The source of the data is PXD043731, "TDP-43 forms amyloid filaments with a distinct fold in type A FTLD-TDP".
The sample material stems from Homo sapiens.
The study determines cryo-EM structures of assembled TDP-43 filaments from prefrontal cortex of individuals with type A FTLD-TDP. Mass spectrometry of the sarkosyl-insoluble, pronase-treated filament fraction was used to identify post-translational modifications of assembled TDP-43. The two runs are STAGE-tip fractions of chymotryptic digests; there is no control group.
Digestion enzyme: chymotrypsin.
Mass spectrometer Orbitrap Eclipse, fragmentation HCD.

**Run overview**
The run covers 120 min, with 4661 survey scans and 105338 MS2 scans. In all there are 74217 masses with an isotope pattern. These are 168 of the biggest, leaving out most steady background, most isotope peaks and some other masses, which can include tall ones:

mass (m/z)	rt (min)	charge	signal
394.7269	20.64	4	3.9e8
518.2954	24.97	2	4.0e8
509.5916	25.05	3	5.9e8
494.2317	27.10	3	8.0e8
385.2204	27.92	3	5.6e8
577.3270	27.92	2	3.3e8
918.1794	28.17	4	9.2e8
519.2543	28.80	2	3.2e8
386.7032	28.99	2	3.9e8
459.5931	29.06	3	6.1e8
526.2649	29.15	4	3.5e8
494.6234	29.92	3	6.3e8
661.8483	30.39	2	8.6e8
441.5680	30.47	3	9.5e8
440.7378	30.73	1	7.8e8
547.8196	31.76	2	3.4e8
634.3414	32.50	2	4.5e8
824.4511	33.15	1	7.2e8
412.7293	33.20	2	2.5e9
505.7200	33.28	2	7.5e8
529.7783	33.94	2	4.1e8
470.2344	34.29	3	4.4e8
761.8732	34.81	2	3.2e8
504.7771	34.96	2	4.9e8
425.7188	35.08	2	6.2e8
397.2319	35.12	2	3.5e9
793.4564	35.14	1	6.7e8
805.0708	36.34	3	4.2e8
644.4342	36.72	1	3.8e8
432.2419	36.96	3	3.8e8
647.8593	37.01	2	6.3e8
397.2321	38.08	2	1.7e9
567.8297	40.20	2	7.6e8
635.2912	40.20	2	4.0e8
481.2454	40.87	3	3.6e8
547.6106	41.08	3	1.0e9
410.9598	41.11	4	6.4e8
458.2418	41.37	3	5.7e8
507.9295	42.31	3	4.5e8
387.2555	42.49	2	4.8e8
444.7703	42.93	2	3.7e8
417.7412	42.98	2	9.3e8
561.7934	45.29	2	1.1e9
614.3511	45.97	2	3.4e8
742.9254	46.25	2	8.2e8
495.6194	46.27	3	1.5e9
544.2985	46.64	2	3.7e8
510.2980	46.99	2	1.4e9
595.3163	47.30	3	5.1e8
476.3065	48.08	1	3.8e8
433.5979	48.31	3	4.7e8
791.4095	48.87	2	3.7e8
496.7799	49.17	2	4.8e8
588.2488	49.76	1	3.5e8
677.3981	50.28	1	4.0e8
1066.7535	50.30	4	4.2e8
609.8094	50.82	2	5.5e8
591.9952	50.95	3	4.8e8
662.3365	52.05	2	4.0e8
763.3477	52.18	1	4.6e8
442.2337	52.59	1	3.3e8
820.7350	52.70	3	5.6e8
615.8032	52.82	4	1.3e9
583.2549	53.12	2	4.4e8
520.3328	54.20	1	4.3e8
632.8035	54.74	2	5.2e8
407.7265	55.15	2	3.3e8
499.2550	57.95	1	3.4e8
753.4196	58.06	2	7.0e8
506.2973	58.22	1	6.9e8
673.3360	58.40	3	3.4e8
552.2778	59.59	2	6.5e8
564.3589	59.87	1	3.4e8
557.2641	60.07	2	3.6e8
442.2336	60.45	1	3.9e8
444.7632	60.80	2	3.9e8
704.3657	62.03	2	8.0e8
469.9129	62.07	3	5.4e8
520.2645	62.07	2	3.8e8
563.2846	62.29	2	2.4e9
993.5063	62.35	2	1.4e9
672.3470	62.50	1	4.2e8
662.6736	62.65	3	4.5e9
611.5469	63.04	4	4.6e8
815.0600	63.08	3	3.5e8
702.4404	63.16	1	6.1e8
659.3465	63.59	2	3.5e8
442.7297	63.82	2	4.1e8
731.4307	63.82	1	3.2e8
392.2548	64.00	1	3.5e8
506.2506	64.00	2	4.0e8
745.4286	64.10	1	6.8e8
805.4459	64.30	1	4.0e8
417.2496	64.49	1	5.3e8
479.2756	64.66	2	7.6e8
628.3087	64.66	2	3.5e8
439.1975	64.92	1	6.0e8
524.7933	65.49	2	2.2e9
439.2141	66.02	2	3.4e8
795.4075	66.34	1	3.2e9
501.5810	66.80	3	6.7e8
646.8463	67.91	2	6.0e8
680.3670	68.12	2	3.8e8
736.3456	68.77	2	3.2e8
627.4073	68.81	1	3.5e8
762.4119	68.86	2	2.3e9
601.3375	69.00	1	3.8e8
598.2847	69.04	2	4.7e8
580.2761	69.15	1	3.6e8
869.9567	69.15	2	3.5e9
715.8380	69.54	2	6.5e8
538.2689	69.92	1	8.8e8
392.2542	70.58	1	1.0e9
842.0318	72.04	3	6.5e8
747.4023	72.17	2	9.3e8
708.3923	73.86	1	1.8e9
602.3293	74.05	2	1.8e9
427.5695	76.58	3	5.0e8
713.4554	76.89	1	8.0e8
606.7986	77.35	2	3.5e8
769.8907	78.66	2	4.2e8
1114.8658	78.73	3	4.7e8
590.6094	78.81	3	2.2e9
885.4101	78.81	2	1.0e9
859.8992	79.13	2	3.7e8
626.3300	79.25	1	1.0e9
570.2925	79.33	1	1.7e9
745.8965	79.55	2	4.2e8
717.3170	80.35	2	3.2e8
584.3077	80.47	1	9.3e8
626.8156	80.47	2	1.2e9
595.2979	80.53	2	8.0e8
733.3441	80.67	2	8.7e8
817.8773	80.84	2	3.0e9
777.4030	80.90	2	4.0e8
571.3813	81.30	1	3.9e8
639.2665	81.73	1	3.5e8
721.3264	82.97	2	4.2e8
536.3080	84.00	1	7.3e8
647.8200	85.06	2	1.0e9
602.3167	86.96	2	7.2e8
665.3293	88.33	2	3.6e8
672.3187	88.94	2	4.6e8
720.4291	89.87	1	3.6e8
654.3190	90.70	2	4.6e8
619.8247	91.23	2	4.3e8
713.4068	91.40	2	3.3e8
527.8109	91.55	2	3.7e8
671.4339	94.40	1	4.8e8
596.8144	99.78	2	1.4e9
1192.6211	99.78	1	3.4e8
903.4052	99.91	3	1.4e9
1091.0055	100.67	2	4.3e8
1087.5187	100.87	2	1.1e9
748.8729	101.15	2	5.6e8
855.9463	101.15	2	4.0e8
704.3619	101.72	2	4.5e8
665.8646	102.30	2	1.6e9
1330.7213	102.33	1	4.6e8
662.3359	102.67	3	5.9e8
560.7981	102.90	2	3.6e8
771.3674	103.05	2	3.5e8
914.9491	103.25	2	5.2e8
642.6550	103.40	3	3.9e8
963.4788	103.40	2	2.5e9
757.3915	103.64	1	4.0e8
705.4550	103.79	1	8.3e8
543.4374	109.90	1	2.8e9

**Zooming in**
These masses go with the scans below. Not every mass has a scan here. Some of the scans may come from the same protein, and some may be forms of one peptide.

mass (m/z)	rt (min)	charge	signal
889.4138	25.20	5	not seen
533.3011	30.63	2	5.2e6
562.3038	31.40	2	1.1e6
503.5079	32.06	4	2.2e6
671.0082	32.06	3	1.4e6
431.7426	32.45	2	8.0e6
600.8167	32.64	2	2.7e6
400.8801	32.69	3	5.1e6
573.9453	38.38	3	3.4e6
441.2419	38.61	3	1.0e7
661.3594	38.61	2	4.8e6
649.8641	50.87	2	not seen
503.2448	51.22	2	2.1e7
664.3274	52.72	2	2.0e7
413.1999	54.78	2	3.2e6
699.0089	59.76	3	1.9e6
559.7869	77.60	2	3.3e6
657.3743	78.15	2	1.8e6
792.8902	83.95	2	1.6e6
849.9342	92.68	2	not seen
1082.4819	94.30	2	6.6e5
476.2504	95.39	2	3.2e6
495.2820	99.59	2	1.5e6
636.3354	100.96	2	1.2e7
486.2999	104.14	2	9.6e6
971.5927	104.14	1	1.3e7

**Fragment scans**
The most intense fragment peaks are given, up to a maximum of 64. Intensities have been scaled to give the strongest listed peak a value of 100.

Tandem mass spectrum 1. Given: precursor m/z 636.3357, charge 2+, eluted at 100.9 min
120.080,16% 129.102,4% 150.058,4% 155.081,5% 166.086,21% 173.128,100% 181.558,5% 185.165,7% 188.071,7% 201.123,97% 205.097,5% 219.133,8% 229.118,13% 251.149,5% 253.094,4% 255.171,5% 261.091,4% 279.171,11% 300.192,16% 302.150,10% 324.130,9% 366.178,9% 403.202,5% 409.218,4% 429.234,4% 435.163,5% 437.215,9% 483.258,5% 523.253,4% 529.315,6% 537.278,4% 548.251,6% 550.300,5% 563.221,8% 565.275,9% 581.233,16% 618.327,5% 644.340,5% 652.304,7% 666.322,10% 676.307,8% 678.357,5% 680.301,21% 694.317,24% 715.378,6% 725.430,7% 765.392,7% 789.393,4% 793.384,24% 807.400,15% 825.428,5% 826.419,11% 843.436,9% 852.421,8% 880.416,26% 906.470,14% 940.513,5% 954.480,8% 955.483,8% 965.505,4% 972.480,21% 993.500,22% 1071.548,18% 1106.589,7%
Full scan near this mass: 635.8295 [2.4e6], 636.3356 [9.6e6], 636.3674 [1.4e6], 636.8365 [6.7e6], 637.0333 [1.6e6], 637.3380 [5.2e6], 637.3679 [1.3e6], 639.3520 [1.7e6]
ID: SLVEQADHILF
Chance of being right: 0.99
Protein: Antigen peptide transporter 1 (TAP1, Q03518)
Fragment assignments: imm(F) (120.080), y1 (166.086), a2 (173.128), b2 (201.123), VE internal (229.118), HI internal (251.149), DH internal (253.094), y2 (279.171), b3 (300.192), ADH internal (324.130), DHI internal (366.178), b4 (429.234), ADHI internal (437.215), y4 (529.315), y5 (644.340), y6 (715.378), y7-H2O (825.428), y7 (843.436), a8 (852.421), b8 (880.416), a9 (965.505), y8 (972.480), b9 (993.500), y9 (1071.548), b10 (1106.589)

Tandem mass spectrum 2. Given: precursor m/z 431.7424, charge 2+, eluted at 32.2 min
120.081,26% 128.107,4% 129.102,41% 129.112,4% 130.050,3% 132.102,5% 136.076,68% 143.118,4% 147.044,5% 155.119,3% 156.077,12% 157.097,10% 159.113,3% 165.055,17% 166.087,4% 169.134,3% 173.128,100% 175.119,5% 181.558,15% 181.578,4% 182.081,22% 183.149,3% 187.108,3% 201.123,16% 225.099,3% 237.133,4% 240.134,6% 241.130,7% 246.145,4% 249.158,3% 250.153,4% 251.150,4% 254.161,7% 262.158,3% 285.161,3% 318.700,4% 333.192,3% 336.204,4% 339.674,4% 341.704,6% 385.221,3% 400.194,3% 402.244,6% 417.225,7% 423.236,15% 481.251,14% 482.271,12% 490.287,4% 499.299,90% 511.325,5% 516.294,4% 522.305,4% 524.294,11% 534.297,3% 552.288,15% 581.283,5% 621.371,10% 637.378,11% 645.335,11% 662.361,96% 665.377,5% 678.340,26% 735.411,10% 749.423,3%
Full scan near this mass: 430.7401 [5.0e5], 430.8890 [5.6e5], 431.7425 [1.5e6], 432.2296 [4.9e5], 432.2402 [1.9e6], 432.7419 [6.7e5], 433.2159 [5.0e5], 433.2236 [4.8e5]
ID: SIYPRVQ
Chance of being right: 0.90
Alternatives: SLYNLPR (0.05)
Different peptides fit this precursor.
Protein: Antigen peptide transporter 1 (TAP1, Q03518)
Fragment assignments, taking the likeliest candidate: imm(R) (129.112), y1-NH3 (130.050), imm(Y) (136.076), a2 (173.128), b2 (201.123), y2 (246.145), y4^2 (250.153), PR internal (254.161), y3-NH3 (385.221), y3 (402.244), YPR internal (417.225), y4-NH3 (482.271), y4 (499.299), YPRV internal (516.294), y5-NH3 (645.335), y5 (662.361)

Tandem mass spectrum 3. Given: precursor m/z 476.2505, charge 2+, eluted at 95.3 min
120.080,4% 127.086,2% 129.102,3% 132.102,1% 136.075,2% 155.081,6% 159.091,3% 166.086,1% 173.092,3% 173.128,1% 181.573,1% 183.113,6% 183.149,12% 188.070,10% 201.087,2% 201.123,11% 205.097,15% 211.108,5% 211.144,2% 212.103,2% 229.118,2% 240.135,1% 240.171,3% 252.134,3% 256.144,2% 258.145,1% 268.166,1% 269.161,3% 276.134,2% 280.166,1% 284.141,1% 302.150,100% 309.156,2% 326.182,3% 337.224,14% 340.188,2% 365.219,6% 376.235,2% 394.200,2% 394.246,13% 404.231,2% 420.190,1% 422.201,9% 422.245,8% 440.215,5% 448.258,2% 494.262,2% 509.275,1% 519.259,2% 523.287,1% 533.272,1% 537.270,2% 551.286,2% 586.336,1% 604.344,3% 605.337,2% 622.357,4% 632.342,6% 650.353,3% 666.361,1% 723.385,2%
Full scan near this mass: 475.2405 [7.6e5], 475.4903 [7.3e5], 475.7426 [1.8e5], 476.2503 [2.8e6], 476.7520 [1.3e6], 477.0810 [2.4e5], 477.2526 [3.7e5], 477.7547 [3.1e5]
ID: EVGPGPIPW
Chance of being right: 0.99
Protein: Solute carrier family 2, facilitated glucose transporter member 1 (SLC2A1, P11166)
Fragment assignments: GP-CO internal (127.086), GP internal (155.081), imm(W) (159.091), PI-CO internal (183.149), a2 (201.123), y1 (205.097), b2-H2O (211.108), PI internal (211.144), GPG internal (212.103), b2 (229.118), PGP internal (252.134), a3 (258.145), GPI internal (268.166), y2-H2O (284.141), y2 (302.150), GPGP internal (309.156), PGPI internal (365.219), b5-H2O (422.201), b5 (440.215), a6 (509.275), b6-H2O (519.259), b6 (537.270), a7 (622.357), b7-H2O (632.342), b7 (650.353), y6 (666.361), y7 (723.385)

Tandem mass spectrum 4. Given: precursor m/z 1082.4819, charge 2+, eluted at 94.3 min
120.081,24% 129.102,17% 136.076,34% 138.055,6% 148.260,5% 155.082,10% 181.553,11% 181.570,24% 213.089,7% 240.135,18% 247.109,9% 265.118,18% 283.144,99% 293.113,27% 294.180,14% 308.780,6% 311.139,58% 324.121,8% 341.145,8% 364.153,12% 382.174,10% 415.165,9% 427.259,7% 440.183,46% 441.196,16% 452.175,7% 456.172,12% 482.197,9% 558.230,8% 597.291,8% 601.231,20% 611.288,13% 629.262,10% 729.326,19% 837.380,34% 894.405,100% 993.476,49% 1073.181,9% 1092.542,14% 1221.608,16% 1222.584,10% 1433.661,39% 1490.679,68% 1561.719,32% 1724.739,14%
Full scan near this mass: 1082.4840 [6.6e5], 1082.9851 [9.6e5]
ID: FYEYAGPDEVVGPEGMEKF
Chance of being right: 0.99
Protein: DCN1-like protein 5 (DCUN1D5, Q9BTE7)
Fragment assignments: imm(F) (120.081), imm(Y) (136.076), GP internal (155.082), PD internal (213.089), YE-CO internal (265.118), a2 (283.144), YE internal (293.113), y2 (294.180), b2 (311.139), AGPD internal (341.145), EYA internal (364.153), PEGM internal (415.165), b3 (440.183), PDEV internal (441.196), PDEVVG internal (597.291), y5 (611.288), y7 (837.380), y8 (894.405), y9 (993.476), y10 (1092.542), y13 (1433.661), y14 (1490.679), y15 (1561.719)

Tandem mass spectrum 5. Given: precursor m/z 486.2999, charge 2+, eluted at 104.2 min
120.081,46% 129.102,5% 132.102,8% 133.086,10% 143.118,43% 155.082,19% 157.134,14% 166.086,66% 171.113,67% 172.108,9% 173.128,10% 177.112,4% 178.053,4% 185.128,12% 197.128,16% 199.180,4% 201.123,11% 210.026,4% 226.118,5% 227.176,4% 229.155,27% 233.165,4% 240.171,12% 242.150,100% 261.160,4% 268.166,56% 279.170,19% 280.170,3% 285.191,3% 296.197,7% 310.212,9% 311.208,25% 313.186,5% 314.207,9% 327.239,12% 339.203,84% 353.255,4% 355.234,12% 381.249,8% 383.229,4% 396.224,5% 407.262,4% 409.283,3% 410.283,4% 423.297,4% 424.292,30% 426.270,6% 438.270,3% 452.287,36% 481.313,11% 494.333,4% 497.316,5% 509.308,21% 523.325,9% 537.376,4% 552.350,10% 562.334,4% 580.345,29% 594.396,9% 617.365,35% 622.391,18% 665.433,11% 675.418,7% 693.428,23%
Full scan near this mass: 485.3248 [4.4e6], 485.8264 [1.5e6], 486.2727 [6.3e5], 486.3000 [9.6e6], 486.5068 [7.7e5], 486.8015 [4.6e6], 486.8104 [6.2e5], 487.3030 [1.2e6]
ID: GLALPGLALF
Chance of being right: 0.99
Protein: Antigen peptide transporter 1 (TAP1, Q03518)
Fragment assignments: imm(F) (120.081), a2 (143.118), PG internal (155.082), LA-CO internal (157.134), y1 (166.086), b2 (171.113), LA internal (185.128), b3 (242.150), y2-H2O (261.160), LPG internal (268.166), y2 (279.170), a4 (327.239), ALPG internal (339.203), b4 (355.234), LPGL internal (381.249), a5 (424.292), b5 (452.287), a6 (481.313), b6 (509.308), a7 (594.396), y6 (617.365), b7 (622.391), a8 (665.433), b8-H2O (675.418), b8 (693.428)

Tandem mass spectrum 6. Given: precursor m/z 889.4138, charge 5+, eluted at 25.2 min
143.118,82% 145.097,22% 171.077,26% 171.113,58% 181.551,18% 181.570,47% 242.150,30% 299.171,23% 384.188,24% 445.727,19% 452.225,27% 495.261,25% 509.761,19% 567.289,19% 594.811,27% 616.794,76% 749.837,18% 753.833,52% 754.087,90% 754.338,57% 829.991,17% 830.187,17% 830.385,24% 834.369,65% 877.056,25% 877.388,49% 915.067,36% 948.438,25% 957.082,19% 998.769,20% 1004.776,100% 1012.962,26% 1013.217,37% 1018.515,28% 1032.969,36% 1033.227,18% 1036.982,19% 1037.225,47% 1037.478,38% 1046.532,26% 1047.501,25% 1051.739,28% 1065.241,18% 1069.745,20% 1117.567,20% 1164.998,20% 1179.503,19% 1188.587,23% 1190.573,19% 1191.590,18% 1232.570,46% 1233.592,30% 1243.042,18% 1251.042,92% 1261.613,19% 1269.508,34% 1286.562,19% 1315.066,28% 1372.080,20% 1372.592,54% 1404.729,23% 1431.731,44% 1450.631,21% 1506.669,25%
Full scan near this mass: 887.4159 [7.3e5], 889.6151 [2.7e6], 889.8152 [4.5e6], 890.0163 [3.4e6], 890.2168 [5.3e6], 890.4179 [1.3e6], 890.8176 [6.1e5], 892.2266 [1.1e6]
ID: none found

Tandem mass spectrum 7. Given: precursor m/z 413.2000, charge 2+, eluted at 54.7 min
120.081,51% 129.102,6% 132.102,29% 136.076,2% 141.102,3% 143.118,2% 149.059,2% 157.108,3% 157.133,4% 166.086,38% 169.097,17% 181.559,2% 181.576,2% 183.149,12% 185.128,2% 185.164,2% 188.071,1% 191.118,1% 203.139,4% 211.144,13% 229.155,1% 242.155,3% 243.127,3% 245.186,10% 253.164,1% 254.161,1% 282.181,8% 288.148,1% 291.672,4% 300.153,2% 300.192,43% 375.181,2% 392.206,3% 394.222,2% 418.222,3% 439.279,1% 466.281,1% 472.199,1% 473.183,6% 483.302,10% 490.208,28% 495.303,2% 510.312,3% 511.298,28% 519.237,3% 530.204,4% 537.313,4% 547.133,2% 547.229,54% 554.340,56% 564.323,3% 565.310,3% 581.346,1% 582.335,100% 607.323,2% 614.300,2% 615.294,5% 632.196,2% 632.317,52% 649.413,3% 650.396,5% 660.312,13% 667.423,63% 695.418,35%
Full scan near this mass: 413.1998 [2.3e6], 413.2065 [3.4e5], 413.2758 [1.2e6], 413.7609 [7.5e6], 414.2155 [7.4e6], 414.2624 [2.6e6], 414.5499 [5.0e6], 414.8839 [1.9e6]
ID: RMSDGLF
Chance of being right: 0.95
Protein: Isocitrate dehydrogenase [NAD] subunit alpha, mitochondrial (IDH3A, P50213)
Fragment assignments: imm(F) (120.081), y1 (166.086), b2 (288.148), b3 (375.181), b4-H2O (472.199), b4-NH3 (473.183), b4 (490.208), a5 (519.237), b5-NH3 (530.204), b5 (547.229), a6 (632.317), b6 (660.312)

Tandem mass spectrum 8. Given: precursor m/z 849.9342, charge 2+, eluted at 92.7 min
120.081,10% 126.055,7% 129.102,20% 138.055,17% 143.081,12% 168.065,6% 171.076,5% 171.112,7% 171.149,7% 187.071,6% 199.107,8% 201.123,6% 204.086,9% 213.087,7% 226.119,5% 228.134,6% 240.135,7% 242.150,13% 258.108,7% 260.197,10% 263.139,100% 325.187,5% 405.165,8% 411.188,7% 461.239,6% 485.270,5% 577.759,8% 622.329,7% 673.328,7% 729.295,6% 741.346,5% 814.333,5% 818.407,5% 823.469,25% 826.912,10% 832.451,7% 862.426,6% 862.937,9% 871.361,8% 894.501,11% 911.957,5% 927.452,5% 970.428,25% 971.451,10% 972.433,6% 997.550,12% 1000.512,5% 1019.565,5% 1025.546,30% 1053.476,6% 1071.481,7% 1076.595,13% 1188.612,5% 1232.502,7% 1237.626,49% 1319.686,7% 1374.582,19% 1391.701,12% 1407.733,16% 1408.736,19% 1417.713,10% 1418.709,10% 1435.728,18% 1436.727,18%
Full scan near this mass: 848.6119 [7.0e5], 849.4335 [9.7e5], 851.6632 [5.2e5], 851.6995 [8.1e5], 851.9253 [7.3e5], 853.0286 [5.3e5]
ID: LLREPVDAMPDPTPF picked at isotope +1
Chance of being right: 0.90
Protein: Coiled-coil domain-containing protein 92 (CCDC92, Q53HC0)
Fragment assignments: imm(F) (120.081), y2 (263.139), PDPT internal (411.188), y4 (461.239), b7 (823.469), b8 (894.501), a9 (997.550), b9 (1025.546), y10-H2O (1071.481), b11 (1237.626), a13 (1407.733), a13 13C (1408.736), b13-H2O (1417.713), b13-NH3 (1418.709), b13 (1435.728), b13 13C (1436.727)

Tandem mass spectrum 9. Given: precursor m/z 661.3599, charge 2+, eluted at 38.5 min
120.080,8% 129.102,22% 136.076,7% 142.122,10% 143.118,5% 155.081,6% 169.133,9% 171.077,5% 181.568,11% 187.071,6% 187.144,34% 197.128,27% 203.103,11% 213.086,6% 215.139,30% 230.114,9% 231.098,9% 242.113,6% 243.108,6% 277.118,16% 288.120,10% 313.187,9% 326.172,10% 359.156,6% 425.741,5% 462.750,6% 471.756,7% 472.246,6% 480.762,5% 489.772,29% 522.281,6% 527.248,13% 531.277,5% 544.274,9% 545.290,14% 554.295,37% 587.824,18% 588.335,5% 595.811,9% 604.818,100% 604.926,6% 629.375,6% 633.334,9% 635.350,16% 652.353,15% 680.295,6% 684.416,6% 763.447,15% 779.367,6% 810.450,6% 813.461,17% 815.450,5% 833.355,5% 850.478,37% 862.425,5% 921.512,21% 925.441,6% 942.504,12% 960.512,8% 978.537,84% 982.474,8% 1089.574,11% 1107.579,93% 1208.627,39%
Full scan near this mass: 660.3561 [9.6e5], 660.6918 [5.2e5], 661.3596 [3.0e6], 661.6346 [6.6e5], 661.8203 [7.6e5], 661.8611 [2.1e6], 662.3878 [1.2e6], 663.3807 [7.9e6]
ID: ITEGASKRIAEF
Chance of being right: 0.99
Protein: Isocitrate dehydrogenase [NAD] subunit alpha, mitochondrial (IDH3A, P50213)
Fragment assignments: imm(F) (120.080), EG internal (187.071), a2 (187.144), b2-H2O (197.128), TE-CO internal (203.103), TE-H2O internal (213.086), b2 (215.139), TE internal (231.098), y2-H2O (277.118), TEG internal (288.120), b3-H2O (326.172), TEGA internal (359.156), y7^2 (425.741), y9-H2O^2 (480.762), y9^2 (489.772), y10-H2O^2 (545.290), y10^2 (554.295), y11-H2O^2 (595.811), y11^2 (604.818), y5 (635.350), p-H2O^2 (652.353), y6 (763.447), y7 (850.478), y8 (921.512), y9 (978.537), y10-H2O (1089.574), y10 (1107.579), y11 (1208.627)

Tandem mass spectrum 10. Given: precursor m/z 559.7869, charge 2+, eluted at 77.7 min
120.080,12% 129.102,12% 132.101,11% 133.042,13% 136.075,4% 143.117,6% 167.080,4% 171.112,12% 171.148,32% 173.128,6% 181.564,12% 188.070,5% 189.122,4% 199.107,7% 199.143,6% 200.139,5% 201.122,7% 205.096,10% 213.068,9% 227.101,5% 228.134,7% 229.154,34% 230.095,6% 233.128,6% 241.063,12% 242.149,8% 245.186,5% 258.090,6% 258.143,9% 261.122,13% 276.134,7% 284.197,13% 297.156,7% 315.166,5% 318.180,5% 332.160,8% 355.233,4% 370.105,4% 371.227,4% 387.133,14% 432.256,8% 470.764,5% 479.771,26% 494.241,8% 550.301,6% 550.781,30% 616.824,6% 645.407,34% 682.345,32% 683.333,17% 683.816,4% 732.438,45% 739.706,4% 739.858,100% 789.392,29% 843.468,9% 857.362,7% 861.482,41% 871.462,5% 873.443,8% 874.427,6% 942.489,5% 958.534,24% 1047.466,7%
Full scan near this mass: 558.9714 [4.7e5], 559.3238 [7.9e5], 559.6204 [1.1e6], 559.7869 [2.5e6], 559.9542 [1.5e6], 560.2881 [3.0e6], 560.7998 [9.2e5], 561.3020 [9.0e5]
ID: C(cam)PESPRFLL
Chance of being right: 0.99
Protein: Solute carrier family 2, facilitated glucose transporter member 1 (SLC2A1, P11166) (or a close relative)
Fragment assignments: imm(F) (120.080), y1 (132.101), a1 (133.042), a2 (230.095), y2 (245.186), b2 (258.090), b3 (387.133), y8-H2O^2 (470.764), y8^2 (479.771), b8^2 (494.241), p-H2O^2 (550.781), y5 (645.407), y6 (732.438), y7-H2O (843.468), b7-NH3 (857.362), y7 (861.482), y8 (958.534)

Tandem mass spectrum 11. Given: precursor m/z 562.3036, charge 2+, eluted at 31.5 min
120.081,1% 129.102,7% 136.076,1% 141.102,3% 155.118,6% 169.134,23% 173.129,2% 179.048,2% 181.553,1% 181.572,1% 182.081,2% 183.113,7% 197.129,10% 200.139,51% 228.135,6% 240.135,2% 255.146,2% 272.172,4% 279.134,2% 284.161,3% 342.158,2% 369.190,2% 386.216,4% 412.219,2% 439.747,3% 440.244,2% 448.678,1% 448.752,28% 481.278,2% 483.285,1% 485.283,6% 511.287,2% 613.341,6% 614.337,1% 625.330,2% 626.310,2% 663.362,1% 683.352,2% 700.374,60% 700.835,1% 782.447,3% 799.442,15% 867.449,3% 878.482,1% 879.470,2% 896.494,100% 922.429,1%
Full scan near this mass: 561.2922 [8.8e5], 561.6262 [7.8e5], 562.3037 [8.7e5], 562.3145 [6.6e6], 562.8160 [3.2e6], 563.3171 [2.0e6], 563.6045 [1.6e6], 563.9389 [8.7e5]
ID: KQLQAAAAHW
Chance of being right: 0.65
Protein: YLP motif-containing protein 1 (YLPM1, P49750), if the peptide is right
Fragment assignments: b2-NH3 (240.135), y2 (342.158), b4-NH3 (481.278), y6 (626.310), b8 (782.447), y8 (867.449)

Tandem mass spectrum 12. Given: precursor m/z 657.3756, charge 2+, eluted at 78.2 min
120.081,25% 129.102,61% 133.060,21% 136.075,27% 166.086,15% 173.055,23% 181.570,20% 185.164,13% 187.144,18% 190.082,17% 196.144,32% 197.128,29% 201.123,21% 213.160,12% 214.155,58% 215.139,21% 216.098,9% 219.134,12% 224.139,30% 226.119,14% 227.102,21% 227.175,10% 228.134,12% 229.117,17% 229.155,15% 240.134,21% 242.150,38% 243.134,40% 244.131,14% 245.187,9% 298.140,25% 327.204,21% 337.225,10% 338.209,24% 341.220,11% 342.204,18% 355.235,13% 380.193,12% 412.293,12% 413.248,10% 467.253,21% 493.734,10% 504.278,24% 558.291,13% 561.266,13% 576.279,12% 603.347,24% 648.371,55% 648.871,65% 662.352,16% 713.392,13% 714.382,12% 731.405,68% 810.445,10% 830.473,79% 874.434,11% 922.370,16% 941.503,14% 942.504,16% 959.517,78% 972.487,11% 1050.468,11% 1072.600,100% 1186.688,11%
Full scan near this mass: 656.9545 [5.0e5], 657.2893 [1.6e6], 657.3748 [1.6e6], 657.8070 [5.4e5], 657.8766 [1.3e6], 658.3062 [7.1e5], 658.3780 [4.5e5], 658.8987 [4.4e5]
ID: QLLEVQVRESL
Chance of being right: 0.99
Protein: Antigen peptide transporter 1 (TAP1, Q03518)
Fragment assignments: y2-H2O (201.123), a2 (214.155), LE-CO internal (215.139), y2 (219.134), b2-H2O (224.139), LL internal (227.175), VQ internal (228.134), EV internal (229.117), b2 (242.150), LE internal (243.134), VQV internal (327.204), b3-H2O (337.225), b3-NH3 (338.209), LEV internal (342.204), b3 (355.235), b4-NH3 (467.253), y4 (504.278), y5 (603.347), p-H2O^2 (648.371), p-H2O^2 13C (648.871), y6-H2O (713.392), y6-NH3 (714.382), y6 (731.405), y7 (830.473), y8-H2O (941.503), y8-H2O 13C (942.504), y8 (959.517), y9 (1072.600)

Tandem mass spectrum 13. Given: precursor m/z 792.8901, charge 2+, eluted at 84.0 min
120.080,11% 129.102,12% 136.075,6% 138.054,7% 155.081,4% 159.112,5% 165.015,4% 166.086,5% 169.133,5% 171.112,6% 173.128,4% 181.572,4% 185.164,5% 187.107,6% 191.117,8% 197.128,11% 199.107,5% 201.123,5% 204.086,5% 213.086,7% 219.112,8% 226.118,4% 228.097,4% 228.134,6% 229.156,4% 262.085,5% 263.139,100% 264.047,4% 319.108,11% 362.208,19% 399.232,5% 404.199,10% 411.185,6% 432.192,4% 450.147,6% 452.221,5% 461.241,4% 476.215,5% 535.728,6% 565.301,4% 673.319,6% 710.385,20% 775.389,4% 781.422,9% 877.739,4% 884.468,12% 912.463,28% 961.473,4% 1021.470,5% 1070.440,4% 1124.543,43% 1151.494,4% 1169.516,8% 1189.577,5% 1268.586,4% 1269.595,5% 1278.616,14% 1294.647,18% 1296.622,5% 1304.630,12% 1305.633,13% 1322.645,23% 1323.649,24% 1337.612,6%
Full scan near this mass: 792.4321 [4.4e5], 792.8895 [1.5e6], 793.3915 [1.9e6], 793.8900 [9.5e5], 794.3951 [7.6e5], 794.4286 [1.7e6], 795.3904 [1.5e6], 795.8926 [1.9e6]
ID: LREPVDAMPDPTPF
Chance of being right: 0.99
Protein: Coiled-coil domain-containing protein 92 (CCDC92, Q53HC0)
Fragment assignments: imm(F) (120.080), y1 (166.086), PV-CO internal (169.133), PT-CO internal (171.112), PV internal (197.128), PT internal (199.107), PD internal (213.086), y2 (263.139), b3 (399.232), y4 (461.241), y6 (673.319), b6 (710.385), b7 (781.422), a8 (884.468), b8 (912.463), b10 (1124.543), a12 (1294.647), b12-H2O (1304.630), b12-H2O 13C (1305.633), b12 (1322.645), b12 13C (1323.649)

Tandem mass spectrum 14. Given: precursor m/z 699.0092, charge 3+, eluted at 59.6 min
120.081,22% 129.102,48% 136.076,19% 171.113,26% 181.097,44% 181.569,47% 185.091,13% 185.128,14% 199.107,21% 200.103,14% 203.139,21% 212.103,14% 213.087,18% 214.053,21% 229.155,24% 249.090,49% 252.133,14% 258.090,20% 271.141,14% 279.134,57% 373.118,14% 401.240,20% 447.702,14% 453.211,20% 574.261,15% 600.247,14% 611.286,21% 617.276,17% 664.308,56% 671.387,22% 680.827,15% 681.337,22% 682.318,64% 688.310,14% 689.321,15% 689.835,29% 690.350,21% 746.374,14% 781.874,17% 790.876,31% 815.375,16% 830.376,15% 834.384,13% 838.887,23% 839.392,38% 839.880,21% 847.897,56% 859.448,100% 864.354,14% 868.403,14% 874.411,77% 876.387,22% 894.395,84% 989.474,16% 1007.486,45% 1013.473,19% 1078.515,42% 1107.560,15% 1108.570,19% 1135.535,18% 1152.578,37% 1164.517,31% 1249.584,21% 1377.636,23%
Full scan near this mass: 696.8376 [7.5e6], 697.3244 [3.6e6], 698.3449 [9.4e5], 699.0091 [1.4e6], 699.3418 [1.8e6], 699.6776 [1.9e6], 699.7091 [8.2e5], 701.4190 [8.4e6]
ID: ESVHGTAPDIAGKDMANPTAL
Chance of being right: 0.99
Protein: Isocitrate dehydrogenase [NAD] subunit alpha, mitochondrial (IDH3A, P50213)
Fragment assignments: y2-H2O (185.128), y2 (203.139), y4 (401.240), b9^2 (447.702), b4 (453.211), b6 (611.286), b7-H2O (664.308), b14-H2O^2 (680.827), b7 (682.318), b14^2 (689.835), b16-H2O^2 (781.874), b16^2 (790.876), b17-H2O^2 (838.887), b17-NH3^2 (839.392), b17^2 (847.897), b9-H2O (876.387), b9 (894.395), b10-H2O (989.474), b10 (1007.486), b11 (1078.515), b12 (1135.535)

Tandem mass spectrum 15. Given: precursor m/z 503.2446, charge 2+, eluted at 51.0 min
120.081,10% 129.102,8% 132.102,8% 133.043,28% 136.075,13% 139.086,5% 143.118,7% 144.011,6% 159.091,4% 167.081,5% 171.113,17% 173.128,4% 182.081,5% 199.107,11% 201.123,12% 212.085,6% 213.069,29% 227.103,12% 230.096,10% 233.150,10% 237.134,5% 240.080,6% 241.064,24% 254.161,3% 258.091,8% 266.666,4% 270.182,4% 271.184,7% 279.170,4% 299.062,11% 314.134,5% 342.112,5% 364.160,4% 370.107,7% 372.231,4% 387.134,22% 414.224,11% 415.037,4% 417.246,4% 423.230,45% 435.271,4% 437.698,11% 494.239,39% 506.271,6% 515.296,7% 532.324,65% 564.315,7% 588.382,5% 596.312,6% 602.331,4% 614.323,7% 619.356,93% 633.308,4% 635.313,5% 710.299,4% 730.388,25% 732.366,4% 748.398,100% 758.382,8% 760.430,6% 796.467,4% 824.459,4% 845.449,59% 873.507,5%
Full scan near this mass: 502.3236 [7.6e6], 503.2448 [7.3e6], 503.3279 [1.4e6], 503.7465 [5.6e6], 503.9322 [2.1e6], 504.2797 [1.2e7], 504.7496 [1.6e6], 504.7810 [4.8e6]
Relative to scan 10, this peptide measures about 113.08 Da lighter. Recurring here: scan 10's b2, b3 and y1. Shifted by that mass, divided by the ion's charge: scan 10's b8^2 to 437.698 (b7^2 here), y5 to 532.324 (y4 here), y6 to 619.356 (y5 here), y7 to 748.398 (y6 here), y8 to 845.449 (y7 here).
ID: C(cam)PESPRFL
Chance of being right: 0.99
Protein: Solute carrier family 2, facilitated glucose transporter member 1 (SLC2A1, P11166) (or a close relative)
Fragment assignments: imm(F) (120.081), y1 (132.102), a1 (133.043), PE-CO internal (199.107), PE internal (227.103), a2 (230.096), b2-H2O (240.080), PR internal (254.161), b2 (258.091), y4^2 (266.666), y2 (279.170), PES internal (314.134), b6^2 (364.160), b3 (387.134), y7-H2O^2 (414.224), y7^2 (423.230), y3 (435.271), b7^2 (437.698), p-H2O^2 (494.239), y4-NH3 (515.296), y4 (532.324), y5-NH3 (602.331), y5 (619.356), b6-NH3 (710.299), y6-H2O (730.388), y6 (748.398), y7 (845.449)

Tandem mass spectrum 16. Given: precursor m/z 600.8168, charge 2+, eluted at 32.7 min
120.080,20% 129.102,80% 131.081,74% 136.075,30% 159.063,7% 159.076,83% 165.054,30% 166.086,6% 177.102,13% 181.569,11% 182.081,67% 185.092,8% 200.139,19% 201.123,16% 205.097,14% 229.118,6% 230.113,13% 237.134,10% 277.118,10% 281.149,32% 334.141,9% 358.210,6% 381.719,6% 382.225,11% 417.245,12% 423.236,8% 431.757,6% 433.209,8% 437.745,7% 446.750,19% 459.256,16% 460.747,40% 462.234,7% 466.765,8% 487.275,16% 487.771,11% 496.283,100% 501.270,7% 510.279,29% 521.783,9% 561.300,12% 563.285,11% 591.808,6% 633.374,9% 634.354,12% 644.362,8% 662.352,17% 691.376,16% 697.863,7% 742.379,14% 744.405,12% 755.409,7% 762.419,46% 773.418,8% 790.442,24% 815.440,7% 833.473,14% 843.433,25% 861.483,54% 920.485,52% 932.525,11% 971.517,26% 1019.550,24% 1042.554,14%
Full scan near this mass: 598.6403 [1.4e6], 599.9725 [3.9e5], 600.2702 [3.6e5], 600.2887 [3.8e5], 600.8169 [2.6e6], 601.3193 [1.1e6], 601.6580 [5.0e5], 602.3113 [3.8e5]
ID: SAAKTKGFEVY
Chance of being right: 0.99
Protein: YLP motif-containing protein 1 (YLPM1, P49750)
Fragment assignments: imm(F) (120.080), a2 (131.081), imm(Y) (136.075), b2 (159.076), GF-CO internal (177.102), y1 (182.081), AK internal (200.139), EV-CO internal (201.123), GF internal (205.097), EV internal (229.118), b3 (230.113), FE internal (277.118), y2 (281.149), GFE internal (334.141), b4 (358.210), GFEV internal (433.209), b5 (459.256), b9^2 (460.747), KGFE internal (462.234), b10-H2O^2 (501.270), b10^2 (510.279), y9^2 (521.783), p-H2O^2 (591.808), y6 (742.379), y7 (843.433), b9 (920.485), y8 (971.517), b10 (1019.550), y9 (1042.554)

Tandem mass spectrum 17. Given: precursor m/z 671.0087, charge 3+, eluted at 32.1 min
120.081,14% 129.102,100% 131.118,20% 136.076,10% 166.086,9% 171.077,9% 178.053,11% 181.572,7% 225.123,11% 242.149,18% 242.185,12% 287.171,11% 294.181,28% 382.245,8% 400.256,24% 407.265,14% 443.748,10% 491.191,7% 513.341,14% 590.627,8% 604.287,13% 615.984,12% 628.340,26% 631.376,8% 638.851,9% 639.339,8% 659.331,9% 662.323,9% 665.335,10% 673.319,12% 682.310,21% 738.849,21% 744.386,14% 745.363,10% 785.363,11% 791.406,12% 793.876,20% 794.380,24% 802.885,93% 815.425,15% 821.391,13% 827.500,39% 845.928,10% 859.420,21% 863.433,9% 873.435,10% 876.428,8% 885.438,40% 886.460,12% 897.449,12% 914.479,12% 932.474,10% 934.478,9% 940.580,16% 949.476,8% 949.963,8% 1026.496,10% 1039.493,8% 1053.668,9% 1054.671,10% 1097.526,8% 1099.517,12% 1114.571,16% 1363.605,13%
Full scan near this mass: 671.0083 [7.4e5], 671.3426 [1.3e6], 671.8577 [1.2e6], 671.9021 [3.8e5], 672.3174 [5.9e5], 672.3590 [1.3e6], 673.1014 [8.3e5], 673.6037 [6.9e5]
ID: LQKC(cam)REVAESC(cam)KDIKF
Chance of being right: 0.99
Protein: Isocitrate dehydrogenase [NAD] subunit alpha, mitochondrial (IDH3A, P50213)
Fragment assignments: imm(F) (120.081), y1 (166.086), b2-NH3 (225.123), b2 (242.149), IK internal (242.185), y2 (294.181), y3 (407.265), SC(cam)KD internal (491.191), y14^3 (590.627), p-NH3^3 (665.335), b12^2 (745.363), b13-H2O^2 (793.876), b13-H2O^2 13C (794.380), b13^2 (802.885), b6 (815.425), y13^2 (821.391), b14^2 (859.420), y14-H2O^2 (876.428), y14^2 (885.438), y7 (897.449), b7 (914.479), y15^2 (949.476), y8 (1026.496), y9 (1097.526), b9 (1114.571)

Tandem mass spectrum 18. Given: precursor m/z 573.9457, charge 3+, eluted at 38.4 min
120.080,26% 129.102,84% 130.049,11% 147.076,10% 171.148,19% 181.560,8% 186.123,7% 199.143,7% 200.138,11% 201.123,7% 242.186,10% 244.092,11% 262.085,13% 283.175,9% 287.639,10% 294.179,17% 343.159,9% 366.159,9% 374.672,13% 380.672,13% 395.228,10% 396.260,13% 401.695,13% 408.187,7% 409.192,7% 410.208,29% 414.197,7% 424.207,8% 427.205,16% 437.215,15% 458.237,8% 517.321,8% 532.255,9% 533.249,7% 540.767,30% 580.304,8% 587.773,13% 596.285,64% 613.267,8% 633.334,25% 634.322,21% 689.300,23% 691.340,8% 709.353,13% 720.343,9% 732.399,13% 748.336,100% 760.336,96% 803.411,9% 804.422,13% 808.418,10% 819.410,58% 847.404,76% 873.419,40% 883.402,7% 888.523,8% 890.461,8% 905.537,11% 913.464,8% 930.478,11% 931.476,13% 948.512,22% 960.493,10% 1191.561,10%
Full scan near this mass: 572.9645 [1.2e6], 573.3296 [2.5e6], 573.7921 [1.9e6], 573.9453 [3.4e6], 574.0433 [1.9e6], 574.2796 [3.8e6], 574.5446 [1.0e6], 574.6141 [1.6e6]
ID: FDRQSNVIADHRDF
Chance of being right: 0.90
Protein: YLP motif-containing protein 1 (YLPM1, P49750)
Fragment assignments: imm(F) (120.080), y4^2 (287.639), b6-NH3^2 (366.159), b6^2 (374.672), y6^2 (380.672), DHR internal (409.192), b7^2 (424.207), y3 (437.215), y5 (689.300), a6 (720.343), b6 (748.336), y6 (760.336), a7 (819.410), b7 (847.404), y7 (873.419), b8 (960.493)

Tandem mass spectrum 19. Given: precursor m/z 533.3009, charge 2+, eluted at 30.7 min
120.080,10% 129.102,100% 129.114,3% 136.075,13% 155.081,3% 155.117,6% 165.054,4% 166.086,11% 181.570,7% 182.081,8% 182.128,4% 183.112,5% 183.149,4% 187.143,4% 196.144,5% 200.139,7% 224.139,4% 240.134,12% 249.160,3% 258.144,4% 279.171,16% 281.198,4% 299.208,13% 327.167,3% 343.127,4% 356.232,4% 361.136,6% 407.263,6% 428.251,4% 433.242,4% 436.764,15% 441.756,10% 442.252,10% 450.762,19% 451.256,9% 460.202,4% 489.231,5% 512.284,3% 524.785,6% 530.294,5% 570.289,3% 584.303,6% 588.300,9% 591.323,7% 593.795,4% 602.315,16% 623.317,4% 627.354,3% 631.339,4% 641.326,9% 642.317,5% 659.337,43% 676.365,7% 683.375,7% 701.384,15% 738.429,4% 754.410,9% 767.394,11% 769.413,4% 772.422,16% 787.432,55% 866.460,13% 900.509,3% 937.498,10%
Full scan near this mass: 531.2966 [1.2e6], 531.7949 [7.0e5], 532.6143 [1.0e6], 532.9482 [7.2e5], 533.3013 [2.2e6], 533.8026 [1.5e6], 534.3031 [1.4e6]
ID: KAVGSSEKIF
Chance of being right: 0.99
Protein: Antigen peptide transporter 1 (TAP1, Q03518)
Fragment assignments: imm(F) (120.080), y1 (166.086), b2-H2O (182.128), b2-NH3 (183.112), b2 (200.139), EK-H2O internal (240.134), EK internal (258.144), y2 (279.171), b3-H2O (281.198), b3 (299.208), b4 (356.232), GSSE internal (361.136), y3 (407.263), b9-H2O^2 (441.756), b9-NH3^2 (442.252), b9^2 (450.762), b6-H2O (512.284), p-NH3^2 (524.785), b6 (530.294), a7 (631.339), b7-H2O (641.326), b7-NH3 (642.317), b7 (659.337), y7 (767.394), b8-H2O (769.413), b8 (787.432), y8 (866.460), b9 (900.509), y9 (937.498)

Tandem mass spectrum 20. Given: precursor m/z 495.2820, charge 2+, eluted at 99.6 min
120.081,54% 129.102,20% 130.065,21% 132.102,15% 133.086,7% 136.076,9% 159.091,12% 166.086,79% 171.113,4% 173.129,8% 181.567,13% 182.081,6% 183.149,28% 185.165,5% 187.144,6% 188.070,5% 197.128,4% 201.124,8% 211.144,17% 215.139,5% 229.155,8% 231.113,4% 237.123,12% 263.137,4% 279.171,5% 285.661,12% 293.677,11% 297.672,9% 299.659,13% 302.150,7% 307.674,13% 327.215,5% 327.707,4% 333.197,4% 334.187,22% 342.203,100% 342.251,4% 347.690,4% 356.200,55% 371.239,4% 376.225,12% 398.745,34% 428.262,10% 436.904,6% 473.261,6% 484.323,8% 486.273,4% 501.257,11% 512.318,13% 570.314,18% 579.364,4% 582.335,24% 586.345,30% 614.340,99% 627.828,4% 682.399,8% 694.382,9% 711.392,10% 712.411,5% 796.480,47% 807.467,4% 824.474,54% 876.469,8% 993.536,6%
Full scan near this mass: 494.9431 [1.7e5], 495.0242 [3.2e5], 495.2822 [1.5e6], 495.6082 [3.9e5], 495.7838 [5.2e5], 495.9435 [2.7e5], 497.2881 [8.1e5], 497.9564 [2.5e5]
ID: LGRTWPLF
Chance of being right: 0.99
Protein: DCN1-like protein 5 (DCUN1D5, Q9BTE7)
Fragment assignments: imm(F) (120.081), imm(W) (159.091), y1 (166.086), b2 (171.113), PL-CO internal (183.149), PL internal (211.144), y2 (279.171), b5^2 (307.674), b3 (327.215), b6-NH3^2 (347.690), b6^2 (356.200), y3 (376.225), b4 (428.262), p-H2O^2 (486.273), GRTW internal (501.257), a5 (586.345), b5 (614.340), b6 (711.392), a7 (796.480), b7 (824.474), y7 (876.469)

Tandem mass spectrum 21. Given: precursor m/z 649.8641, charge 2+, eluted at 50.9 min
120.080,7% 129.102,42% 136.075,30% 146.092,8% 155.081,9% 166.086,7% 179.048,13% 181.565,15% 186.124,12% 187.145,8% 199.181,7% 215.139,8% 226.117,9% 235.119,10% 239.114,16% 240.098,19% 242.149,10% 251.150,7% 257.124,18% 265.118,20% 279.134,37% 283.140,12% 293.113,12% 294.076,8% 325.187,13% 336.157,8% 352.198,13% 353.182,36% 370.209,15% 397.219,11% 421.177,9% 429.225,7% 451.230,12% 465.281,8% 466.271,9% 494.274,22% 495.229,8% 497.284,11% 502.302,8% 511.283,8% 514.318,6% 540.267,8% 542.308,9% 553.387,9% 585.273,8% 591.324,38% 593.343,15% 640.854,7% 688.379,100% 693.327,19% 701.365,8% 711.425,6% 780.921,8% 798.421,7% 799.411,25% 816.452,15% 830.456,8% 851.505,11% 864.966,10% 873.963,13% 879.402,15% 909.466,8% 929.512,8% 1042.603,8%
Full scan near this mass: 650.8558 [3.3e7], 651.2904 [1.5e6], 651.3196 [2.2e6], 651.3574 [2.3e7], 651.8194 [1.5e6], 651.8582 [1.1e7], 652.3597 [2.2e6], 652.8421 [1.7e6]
ID: QQIIQPPPHIQ
Chance of being right: 0.99
Protein: YLP motif-containing protein 1 (YLPM1, P49750)
Fragment assignments: QP internal (226.117), PH internal (235.119), b2-H2O (239.114), b2-NH3 (240.098), y2-H2O (242.149), HI internal (251.150), b2 (257.124), b3-H2O (352.198), b3-NH3 (353.182), b3 (370.209), y3 (397.219), PPPH internal (429.225), b4-H2O (465.281), b4-NH3 (466.271), y4 (494.274), b9-H2O^2 (511.283), PPPHI internal (542.308), y5 (591.324), b5-H2O (593.343), p-H2O^2 (640.854), y6 (688.379), y7-NH3 (799.411), y8 (929.512), y9 (1042.603)

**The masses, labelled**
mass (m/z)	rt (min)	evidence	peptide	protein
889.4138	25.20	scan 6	unknown	-
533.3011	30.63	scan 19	KAVGSSEKIF	TAP1
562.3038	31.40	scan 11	KQLQAAAAHW (uncertain)	YLPM1, if the peptide is right
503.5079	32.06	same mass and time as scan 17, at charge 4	LQKC(cam)REVAESC(cam)KDIKF	IDH3A
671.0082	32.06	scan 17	LQKC(cam)REVAESC(cam)KDIKF	IDH3A
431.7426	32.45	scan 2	SIYPRVQ	TAP1
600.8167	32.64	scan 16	SAAKTKGFEVY	YLPM1
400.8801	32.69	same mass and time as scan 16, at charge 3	SAAKTKGFEVY	YLPM1
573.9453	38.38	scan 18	FDRQSNVIADHRDF	YLPM1
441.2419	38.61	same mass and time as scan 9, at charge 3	ITEGASKRIAEF	IDH3A
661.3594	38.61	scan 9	ITEGASKRIAEF	IDH3A
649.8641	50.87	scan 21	QQIIQPPPHIQ	YLPM1
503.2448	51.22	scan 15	C(cam)PESPRFL	SLC2A1 (or a close relative)
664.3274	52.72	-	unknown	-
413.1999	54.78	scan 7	RMSDGLF	IDH3A
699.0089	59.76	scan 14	ESVHGTAPDIAGKDMANPTAL	IDH3A
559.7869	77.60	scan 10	C(cam)PESPRFLL	SLC2A1 (or a close relative)
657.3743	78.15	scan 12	QLLEVQVRESL	TAP1
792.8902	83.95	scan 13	LREPVDAMPDPTPF	CCDC92
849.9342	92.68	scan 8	LLREPVDAMPDPTPF picked at isotope +1	CCDC92
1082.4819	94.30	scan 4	FYEYAGPDEVVGPEGMEKF	DCUN1D5
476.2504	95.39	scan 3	EVGPGPIPW	SLC2A1
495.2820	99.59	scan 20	LGRTWPLF	DCUN1D5
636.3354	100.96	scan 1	SLVEQADHILF	TAP1
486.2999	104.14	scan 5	GLALPGLALF	TAP1
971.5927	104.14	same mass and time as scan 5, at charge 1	GLALPGLALF	TAP1

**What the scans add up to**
- Scans 1, 2, 5, 12 and 19: 5 peptides of Antigen peptide transporter 1 (TAP1, Q03518). These scans cover residues 104-113, 350-360, 463-479 and 704-714 of its 748 residues.
- Scans 3, 10 and 15: 3 peptides of Solute carrier family 2, facilitated glucose transporter member 1 (SLC2A1, P11166). These scans cover residues 207-215 and 380-388 of its 492 residues. 2 of the peptides could also come from a close relative.
- Scans 4 and 20: 2 peptides of DCN1-like protein 5 (DCUN1D5, Q9BTE7). These scans cover residues 55-73 and 170-177 of its 237 residues.
- Scans 7, 9, 14 and 17: 4 peptides of Isocitrate dehydrogenase [NAD] subunit alpha, mitochondrial (IDH3A, P50213). These scans cover residues 171-182, 205-227 and 287-307 of its 366 residues.
- Scans 8 and 13: 2 peptides of Coiled-coil domain-containing protein 92 (CCDC92, Q53HC0). These scans cover residues 232-246 of its 331 residues.
- Scans 16, 18 and 21: 3 peptides of YLP motif-containing protein 1 (YLPM1, P49750). These scans cover residues 420-430, 1696-1709 and 1946-1956 of its 2146 residues. Scan 11 may belong here too.